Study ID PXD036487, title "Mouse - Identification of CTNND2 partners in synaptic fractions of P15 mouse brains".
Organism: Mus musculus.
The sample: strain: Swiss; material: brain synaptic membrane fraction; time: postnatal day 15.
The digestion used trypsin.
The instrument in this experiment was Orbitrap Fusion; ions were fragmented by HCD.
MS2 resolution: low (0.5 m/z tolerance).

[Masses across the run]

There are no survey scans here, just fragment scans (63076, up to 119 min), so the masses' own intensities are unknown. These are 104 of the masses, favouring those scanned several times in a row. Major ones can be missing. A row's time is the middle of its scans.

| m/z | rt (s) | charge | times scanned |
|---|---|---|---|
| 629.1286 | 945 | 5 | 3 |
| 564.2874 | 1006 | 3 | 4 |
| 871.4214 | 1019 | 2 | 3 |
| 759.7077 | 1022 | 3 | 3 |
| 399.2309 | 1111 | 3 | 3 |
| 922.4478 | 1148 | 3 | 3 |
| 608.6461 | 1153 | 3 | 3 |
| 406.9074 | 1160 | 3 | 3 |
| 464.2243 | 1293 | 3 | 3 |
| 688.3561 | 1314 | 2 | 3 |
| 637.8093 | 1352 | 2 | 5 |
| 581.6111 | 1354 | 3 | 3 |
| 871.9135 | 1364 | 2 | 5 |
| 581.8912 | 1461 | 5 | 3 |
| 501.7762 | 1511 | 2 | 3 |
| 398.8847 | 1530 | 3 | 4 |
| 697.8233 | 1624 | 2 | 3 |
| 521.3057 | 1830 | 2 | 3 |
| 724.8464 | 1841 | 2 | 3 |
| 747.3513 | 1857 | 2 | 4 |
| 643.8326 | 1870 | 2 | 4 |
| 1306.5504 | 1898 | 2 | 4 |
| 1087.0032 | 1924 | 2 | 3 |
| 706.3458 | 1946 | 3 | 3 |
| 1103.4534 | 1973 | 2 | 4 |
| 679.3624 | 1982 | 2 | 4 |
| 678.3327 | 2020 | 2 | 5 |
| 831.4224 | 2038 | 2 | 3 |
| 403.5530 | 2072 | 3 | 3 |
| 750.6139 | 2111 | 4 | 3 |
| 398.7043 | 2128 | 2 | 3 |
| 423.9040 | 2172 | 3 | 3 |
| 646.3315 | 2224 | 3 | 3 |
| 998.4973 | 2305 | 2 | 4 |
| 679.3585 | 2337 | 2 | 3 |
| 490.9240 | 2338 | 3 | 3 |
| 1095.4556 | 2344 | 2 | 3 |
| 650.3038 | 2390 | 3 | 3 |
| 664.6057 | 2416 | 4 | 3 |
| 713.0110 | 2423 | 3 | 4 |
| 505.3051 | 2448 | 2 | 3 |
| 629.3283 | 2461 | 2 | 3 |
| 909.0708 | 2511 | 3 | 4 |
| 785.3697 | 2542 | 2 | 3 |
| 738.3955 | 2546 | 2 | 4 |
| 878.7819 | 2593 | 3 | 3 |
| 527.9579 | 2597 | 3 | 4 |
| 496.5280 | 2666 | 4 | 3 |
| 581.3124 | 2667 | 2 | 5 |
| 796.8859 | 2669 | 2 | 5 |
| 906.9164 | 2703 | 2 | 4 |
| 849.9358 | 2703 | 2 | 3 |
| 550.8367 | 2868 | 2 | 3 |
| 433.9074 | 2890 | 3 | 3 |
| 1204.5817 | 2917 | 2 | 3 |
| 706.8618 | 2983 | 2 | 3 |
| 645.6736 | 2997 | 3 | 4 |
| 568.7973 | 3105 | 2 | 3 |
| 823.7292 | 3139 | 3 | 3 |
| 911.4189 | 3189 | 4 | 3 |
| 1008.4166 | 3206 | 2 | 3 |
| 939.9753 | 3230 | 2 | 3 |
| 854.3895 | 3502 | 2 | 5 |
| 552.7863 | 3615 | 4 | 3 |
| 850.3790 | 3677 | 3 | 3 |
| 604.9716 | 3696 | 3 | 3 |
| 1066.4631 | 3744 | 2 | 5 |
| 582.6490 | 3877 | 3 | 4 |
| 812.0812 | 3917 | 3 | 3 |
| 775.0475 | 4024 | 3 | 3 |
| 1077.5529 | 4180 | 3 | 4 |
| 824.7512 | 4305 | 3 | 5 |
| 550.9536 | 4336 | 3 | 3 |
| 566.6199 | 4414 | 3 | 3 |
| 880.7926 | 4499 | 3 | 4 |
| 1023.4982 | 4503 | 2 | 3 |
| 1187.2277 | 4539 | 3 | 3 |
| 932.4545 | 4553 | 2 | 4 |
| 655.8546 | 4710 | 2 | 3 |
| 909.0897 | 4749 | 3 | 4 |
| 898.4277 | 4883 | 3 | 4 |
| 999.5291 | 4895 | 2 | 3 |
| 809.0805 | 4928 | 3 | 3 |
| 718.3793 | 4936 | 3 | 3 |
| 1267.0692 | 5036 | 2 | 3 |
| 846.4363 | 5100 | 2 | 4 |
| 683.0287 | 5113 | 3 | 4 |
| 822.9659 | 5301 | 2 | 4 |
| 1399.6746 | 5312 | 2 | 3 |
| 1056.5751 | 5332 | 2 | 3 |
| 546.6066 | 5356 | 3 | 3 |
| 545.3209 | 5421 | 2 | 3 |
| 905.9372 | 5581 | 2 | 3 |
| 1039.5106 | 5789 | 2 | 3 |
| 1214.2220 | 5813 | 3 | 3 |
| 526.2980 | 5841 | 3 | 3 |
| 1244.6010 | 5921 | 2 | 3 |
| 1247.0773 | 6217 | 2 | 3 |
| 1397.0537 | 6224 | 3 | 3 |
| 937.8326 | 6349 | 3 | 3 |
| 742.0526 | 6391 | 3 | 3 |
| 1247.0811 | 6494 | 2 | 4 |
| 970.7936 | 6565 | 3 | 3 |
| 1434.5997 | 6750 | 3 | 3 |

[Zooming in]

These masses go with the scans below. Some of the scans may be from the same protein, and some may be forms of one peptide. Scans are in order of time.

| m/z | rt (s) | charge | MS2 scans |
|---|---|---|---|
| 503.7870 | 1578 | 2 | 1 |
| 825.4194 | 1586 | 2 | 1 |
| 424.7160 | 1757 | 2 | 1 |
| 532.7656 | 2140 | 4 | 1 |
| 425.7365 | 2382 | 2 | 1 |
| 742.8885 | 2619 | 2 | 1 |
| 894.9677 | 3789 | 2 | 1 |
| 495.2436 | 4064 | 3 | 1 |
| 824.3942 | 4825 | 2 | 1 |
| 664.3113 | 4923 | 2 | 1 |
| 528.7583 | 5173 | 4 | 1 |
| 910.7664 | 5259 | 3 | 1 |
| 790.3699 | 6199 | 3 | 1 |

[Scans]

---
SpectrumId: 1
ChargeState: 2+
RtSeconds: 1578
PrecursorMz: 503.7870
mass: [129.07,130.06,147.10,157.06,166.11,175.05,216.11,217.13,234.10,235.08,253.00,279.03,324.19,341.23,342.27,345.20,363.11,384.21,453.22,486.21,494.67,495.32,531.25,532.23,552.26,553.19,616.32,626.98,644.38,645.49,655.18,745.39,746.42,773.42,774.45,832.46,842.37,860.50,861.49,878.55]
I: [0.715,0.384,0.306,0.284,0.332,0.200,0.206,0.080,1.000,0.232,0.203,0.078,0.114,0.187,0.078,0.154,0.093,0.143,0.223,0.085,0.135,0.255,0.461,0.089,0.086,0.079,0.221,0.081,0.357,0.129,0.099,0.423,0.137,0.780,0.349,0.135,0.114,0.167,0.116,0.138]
Ions assigned: 147.10 = y1; 234.10 = y2; 363.11 = y3; 384.21 = b3; 531.25 = b4; 644.38 = b5; 773.42 = b6; 860.50 = b7; 216.11 = y2-H2O; 345.20 = y3-H2O; 842.37 = b7-H2O; 129.07 = a1; 832.46 = y7-H2O or a7; 494.67 = p-H2O²⁺; 532.23 = b4 M+1; 645.49 = b5 M+1; 774.45 = b6 M+1; 861.49 = b7 M+1
Candidate peptides:
- RLNFLESK (99%)
Protein: AMP deaminase 3 (Ampd3, O08739)

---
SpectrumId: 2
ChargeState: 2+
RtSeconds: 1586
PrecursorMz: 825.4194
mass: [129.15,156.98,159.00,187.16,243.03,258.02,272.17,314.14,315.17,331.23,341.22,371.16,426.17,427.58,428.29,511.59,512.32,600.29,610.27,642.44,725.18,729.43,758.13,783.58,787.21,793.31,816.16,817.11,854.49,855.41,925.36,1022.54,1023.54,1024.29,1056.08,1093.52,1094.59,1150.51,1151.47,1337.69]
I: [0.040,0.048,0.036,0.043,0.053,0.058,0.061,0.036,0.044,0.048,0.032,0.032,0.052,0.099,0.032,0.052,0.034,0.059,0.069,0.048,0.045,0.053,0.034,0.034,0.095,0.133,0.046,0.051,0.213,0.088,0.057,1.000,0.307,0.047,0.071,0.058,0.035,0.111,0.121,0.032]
Ions assigned: 272.17 = y2; 854.49 = y8; 427.58 = y8²⁺; 925.36 = y9; 1022.54 = y10; 1093.52 = y11; 1150.51 = y12; 243.03 = b2; 314.14 = b3; 371.16 = b4; 725.18 = b8; 156.98 = y1-H2O; 610.27 = b7-H2O; 600.29 = a7; 855.41 = y8 M+1; 1023.54 = y10 M+1
Candidate peptides:
- LEAGEGAPAPGTAQQPR (90%)
Protein: Capping protein, Arp2/3 and myosin-I linker protein 3 (Carmil3, Q3UFQ8)

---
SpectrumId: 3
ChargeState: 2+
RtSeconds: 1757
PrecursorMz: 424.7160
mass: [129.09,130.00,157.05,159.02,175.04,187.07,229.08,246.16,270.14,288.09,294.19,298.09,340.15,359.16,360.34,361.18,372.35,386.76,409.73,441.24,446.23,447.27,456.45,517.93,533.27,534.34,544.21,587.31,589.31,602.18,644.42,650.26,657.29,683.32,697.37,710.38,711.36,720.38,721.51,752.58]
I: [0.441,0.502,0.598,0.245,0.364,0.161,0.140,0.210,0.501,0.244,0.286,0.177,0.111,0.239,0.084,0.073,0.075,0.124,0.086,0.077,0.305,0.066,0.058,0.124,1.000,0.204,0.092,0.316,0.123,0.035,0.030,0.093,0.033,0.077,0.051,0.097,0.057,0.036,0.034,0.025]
Ions assigned: 175.04 = y1; 246.16 = y2; 359.16 = y3; 446.23 = y4; 533.27 = y5; 157.05 = y1-H2O; 229.08 = y2-NH3; 298.09 = b2-H2O; 657.29 = b6-NH3; 288.09 = a2; 159.02 = imm(W); 447.27 = y4 M+1; 534.34 = y5 M+1
Candidate peptides:
- EWSSLAR (99%)
Protein: AMP deaminase 3 (Ampd3, O08739)

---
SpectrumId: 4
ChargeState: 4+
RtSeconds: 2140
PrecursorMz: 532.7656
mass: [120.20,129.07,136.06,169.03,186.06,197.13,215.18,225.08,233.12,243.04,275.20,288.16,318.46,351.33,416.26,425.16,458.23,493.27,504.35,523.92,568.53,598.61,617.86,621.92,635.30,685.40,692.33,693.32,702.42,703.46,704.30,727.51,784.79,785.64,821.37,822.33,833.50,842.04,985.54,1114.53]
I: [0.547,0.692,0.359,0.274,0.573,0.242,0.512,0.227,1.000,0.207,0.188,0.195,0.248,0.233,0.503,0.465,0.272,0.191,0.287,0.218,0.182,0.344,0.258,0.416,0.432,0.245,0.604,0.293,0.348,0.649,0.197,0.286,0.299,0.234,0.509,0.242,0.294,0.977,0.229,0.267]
Ions assigned: 416.26 = y3; 702.42 = y6; 985.54 = y9; 493.27 = y9²⁺; 1114.53 = y10; 621.92 = y11²⁺; 703.46 = y12²⁺; 784.79 = y13²⁺; 523.92 = y13³⁺; 842.04 = y14²⁺; 129.07 = y1-H2O; 685.40 = y6-NH3; 243.04 = b2-H2O; 233.12 = a2; 120.20 = imm(F); 136.06 = imm(Y)
Candidate peptides:
- FLGQNYYKEGPEGNDIRK (99%)
Protein: AMP deaminase 3 (Ampd3, O08739)

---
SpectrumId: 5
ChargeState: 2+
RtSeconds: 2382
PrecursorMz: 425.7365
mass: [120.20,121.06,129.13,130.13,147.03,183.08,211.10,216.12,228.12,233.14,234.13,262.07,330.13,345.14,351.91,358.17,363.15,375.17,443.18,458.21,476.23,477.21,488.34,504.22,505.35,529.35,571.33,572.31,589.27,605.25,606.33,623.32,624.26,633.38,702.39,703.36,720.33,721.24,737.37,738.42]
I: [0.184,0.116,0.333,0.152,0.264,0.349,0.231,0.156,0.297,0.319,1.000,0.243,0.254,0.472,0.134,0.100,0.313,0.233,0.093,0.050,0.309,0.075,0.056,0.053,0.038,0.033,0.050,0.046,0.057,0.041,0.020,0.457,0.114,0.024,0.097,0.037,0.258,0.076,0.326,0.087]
Against scan 1, the neutral mass is about 156.10 Da lighter. The peaks in common include scan 1's y1, y2 and y3. Moved by the same mass: scan 1's b3 to 228.12 (b2 here), b4 to 375.17 (b3 here), b5 to 488.34 (b4 here).
Ions assigned: 147.03 = y1; 234.13 = y2; 363.15 = y3; 476.23 = y4; 623.32 = y5; 737.37 = y6; 228.12 = b2; 375.17 = b3; 488.34 = b4; 129.13 = y1-H2O; 216.12 = y2-H2O; 345.14 = y3-H2O; 458.21 = y4-H2O; 605.25 = y5-H2O; 720.33 = y6-NH3; 211.10 = b2-NH3; 358.17 = b3-NH3; 589.27 = a5; 120.20 = imm(F); 477.21 = y4 M+1; 624.26 = y5 M+1; 721.24 = y6-NH3 M+1; 738.42 = y6 M+1
Candidate peptides:
- LNFLESK (99%)
Protein: AMP deaminase 3 (Ampd3, O08739)

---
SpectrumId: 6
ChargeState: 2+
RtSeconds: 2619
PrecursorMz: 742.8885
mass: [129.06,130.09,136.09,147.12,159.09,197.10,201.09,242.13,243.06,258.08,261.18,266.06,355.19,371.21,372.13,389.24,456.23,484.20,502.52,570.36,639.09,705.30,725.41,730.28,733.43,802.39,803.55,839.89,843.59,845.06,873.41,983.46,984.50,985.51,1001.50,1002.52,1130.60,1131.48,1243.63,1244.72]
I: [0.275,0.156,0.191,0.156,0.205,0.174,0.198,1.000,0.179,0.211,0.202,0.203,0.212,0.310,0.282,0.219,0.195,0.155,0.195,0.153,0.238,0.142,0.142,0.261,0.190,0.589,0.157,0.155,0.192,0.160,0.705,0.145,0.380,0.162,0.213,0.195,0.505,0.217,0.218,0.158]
Ions assigned: 147.12 = y1; 261.18 = y2; 389.24 = y3; 802.39 = y7; 873.41 = y8; 1001.50 = y9; 1130.60 = y10; 1243.63 = y11; 129.06 = b2; 242.13 = b3; 355.19 = b4; 484.20 = b5; 983.46 = b10; 371.21 = y3-H2O; 984.50 = y9-NH3; 456.23 = a5; 803.55 = y7 M+1; 985.51 = y9-NH3 M+1; 1131.48 = y10 M+1; 1244.72 = y11 M+1
Candidate peptides:
- GALLEQAGQDIQNK (99%)
Protein: Capping protein, Arp2/3 and myosin-I linker protein 3 (Carmil3, Q3UFQ8)

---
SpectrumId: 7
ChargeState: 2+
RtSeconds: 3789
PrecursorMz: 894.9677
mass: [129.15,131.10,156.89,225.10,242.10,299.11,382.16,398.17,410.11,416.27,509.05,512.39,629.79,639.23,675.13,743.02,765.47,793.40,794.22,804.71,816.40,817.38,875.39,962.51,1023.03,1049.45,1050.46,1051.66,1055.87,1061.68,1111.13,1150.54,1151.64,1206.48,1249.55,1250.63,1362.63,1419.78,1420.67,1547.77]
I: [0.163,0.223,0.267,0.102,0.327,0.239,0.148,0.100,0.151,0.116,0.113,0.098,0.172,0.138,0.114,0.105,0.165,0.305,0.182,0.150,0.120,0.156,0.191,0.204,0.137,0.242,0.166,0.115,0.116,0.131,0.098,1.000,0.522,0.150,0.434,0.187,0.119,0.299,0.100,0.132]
Ions assigned: 416.27 = y3; 875.39 = y7; 962.51 = y8; 1049.45 = y9; 1150.54 = y10; 1249.55 = y11; 1362.63 = y12; 1419.78 = y13; 1547.77 = y14; 242.10 = b2; 639.23 = b6; 398.17 = y3-H2O; 765.47 = y14-H2O²⁺; 225.10 = b2-NH3; 410.11 = b4-NH3; 1050.46 = y9 M+1; 1151.64 = y10 M+1; 1250.63 = y11 M+1; 1420.67 = y13 M+1
Candidate peptides:
- LQQGLVTSSAEQMLQR (99%)
Protein: Capping protein, Arp2/3 and myosin-I linker protein 3 (Carmil3, Q3UFQ8)

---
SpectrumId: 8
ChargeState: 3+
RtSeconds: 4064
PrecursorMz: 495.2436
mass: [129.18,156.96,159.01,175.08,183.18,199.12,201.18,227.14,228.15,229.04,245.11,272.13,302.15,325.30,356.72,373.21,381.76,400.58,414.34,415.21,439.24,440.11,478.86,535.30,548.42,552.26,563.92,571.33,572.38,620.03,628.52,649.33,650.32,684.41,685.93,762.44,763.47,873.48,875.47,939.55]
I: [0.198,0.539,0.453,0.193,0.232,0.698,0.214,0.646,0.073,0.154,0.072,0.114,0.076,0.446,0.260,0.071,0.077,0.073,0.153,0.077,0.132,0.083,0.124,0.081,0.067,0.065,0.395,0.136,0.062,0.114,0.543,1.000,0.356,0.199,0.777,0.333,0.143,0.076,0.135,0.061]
Ions assigned: 175.08 = y1; 356.72 = y5²⁺; 414.34 = y6²⁺; 478.86 = y7²⁺; 535.30 = y8²⁺; 563.92 = y9²⁺; 628.52 = y10²⁺; 685.93 = y11²⁺; 229.04 = b2; 156.96 = y1-H2O; 548.42 = y4-NH3; 939.55 = y7-NH3; 201.18 = a2
Candidate peptides:
- LDEGLEDFFSRR (99%)
Protein: Capping protein, Arp2/3 and myosin-I linker protein 3 (Carmil3, Q3UFQ8)

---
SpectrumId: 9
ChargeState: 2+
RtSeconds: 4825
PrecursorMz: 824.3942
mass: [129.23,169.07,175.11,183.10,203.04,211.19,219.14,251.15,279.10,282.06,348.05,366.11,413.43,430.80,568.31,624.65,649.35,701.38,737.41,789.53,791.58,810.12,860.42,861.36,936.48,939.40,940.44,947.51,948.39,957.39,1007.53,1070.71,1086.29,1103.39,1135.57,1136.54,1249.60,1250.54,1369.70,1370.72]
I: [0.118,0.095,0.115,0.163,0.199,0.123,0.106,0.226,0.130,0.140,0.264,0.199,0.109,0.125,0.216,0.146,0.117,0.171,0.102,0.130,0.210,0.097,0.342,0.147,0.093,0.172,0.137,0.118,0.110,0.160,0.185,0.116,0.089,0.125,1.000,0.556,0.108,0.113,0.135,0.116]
Ions assigned: 175.11 = y1; 737.41 = y6; 939.40 = y8; 1135.57 = y10; 568.31 = y10²⁺; 1369.70 = y12; 279.10 = b2; 366.11 = b3; 348.05 = b3-H2O; 251.15 = a2; 1136.54 = y10 M+1; 1370.72 = y12 M+1
Candidate peptides:
- FMSFPVSDISQAYR (99%)
Protein: Capping protein, Arp2/3 and myosin-I linker protein 3 (Carmil3, Q3UFQ8)

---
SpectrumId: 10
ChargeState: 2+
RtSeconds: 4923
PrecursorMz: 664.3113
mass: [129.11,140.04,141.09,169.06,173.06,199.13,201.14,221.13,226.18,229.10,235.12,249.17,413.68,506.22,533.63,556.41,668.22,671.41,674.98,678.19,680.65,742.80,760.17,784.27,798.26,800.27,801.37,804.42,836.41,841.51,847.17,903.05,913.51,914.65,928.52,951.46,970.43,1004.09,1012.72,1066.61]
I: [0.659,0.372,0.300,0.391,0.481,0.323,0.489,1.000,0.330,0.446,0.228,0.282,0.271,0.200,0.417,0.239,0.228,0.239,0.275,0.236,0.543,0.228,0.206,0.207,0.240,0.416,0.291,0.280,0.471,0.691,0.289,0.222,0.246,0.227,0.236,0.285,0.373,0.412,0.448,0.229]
Ions assigned: 556.41 = y4; 671.41 = y5; 800.27 = y6; 913.51 = y7; 970.43 = y8; 229.10 = b2; 1066.61 = b9; 201.14 = a2
Candidate peptides:
- LDEGLEDFFSR (90%)
Protein: Capping protein, Arp2/3 and myosin-I linker protein 3 (Carmil3, Q3UFQ8)

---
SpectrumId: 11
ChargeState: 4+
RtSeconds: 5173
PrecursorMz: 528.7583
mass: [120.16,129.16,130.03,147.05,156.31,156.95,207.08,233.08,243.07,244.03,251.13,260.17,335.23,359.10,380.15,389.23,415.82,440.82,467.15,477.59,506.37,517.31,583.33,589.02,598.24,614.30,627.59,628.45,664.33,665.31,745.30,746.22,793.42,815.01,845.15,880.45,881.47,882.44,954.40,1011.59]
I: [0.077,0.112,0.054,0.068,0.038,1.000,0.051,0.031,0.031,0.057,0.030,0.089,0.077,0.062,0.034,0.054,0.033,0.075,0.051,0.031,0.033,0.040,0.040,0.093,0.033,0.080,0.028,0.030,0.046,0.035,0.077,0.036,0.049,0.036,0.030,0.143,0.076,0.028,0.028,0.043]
Ions assigned: 147.05 = y1; 260.17 = y2; 389.23 = y3; 517.31 = y4; 664.33 = y5; 793.42 = y6; 880.45 = y7; 440.82 = y7²⁺; 1011.59 = y8; 506.37 = y8²⁺; 589.02 = y14³⁺; 614.30 = b5; 745.30 = b6; 129.16 = y1-H2O; 467.15 = b4-H2O; 954.40 = b8-H2O; 207.08 = a2; 746.22 = b6 M+1; 881.47 = y7 M+1
Candidate peptides:
- FSLHEMLNEMSEFKELK (99%)
Protein: AMP deaminase 3 (Ampd3, O08739)

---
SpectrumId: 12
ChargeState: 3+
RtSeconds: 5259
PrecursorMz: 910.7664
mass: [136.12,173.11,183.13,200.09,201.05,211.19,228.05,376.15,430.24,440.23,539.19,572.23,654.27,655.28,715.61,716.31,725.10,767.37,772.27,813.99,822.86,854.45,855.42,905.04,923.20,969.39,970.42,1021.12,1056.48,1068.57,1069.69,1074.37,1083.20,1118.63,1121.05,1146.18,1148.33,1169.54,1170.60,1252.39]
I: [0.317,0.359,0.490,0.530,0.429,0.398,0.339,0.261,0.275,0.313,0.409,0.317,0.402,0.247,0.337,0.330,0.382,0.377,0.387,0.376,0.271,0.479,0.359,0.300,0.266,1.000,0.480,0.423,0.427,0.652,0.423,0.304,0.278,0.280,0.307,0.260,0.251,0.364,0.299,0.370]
Ions assigned: 440.23 = y4; 539.19 = y5; 654.27 = y6; 767.37 = y7; 854.45 = y8; 969.39 = y9; 1068.57 = y10; 1169.54 = y11; 1021.12 = y18²⁺; 1121.05 = y20²⁺; 1252.39 = y22²⁺; 228.05 = b2; 725.10 = b12²⁺; 1146.18 = b20²⁺; 822.86 = b14-H2O²⁺; 200.09 = a2; 905.04 = p-H2O³⁺; 136.12 = imm(Y); 970.42 = y9 M+1; 1069.69 = y10 M+1; 1170.60 = y11 M+1
Candidate peptides:
- QVFDSLHMDPYDLTVDSLDVHAGR (99%)
Protein: AMP deaminase 3 (Ampd3, O08739)

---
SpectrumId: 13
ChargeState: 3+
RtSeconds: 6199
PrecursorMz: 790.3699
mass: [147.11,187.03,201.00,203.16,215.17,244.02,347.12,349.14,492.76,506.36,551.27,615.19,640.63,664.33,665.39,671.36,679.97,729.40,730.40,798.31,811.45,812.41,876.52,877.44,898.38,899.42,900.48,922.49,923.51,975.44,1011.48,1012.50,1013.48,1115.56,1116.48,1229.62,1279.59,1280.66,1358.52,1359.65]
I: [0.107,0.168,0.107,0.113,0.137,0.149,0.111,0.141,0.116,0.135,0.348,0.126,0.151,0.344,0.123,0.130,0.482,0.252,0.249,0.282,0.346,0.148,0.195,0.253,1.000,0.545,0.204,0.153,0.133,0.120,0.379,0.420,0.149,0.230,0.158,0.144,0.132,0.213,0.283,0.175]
Ions assigned: 147.11 = y1; 349.14 = y3; 551.27 = y5; 664.33 = y6; 811.45 = y7; 898.38 = y8; 1011.48 = y9; 203.16 = b2; 798.31 = b6; 1012.50 = b8; 1115.56 = b9; 1229.62 = b10; 615.19 = b10²⁺; 1358.52 = b11; 679.97 = b11²⁺; 506.36 = y9²⁺ or b4; 665.39 = y6 M+1; 812.41 = y7 M+1; 1013.48 = b8 M+1; 1116.48 = b9 M+1; 1359.65 = b11 M+1
Candidate peptides:
- MAFRYETLCNELSFLSDAMK (99%)
Protein: AMP deaminase 3 (Ampd3, O08739)

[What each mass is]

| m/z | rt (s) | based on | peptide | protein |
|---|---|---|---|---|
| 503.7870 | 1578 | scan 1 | RLNFLESK | Ampd3 |
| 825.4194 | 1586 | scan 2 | LEAGEGAPAPGTAQQPR | Carmil3 |
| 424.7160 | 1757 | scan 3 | EWSSLAR | Ampd3 |
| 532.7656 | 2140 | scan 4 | FLGQNYYKEGPEGNDIRK | Ampd3 |
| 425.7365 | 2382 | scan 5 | LNFLESK | Ampd3 |
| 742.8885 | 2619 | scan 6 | GALLEQAGQDIQNK | Carmil3 |
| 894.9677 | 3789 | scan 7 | LQQGLVTSSAEQMLQR | Carmil3 |
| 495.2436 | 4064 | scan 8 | LDEGLEDFFSRR | Carmil3 |
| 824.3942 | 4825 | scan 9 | FMSFPVSDISQAYR | Carmil3 |
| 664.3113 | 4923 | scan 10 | LDEGLEDFFSR | Carmil3 |
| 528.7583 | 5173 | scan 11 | FSLHEMLNEMSEFKELK | Ampd3 |
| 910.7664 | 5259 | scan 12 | QVFDSLHMDPYDLTVDSLDVHAGR | Ampd3 |
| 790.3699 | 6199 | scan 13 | MAFRYETLCNELSFLSDAMK | Ampd3 |

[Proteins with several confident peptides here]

- Scans 1, 3, 4, 5, 11, 12 and 13: 7 peptides of AMP deaminase 3 (Ampd3, O08739). These scans cover residues 276-300, 356-379, 448-454, 713-730 and 738-757 of its 766 residues.
- Scans 2, 6, 7, 8, 9 and 10: 6 peptides of Capping protein, Arp2/3 and myosin-I linker protein 3 (Carmil3, Q3UFQ8). These scans cover residues 629-642, 676-691, 812-825, 1008-1019 and 1136-1152 of its 1375 residues.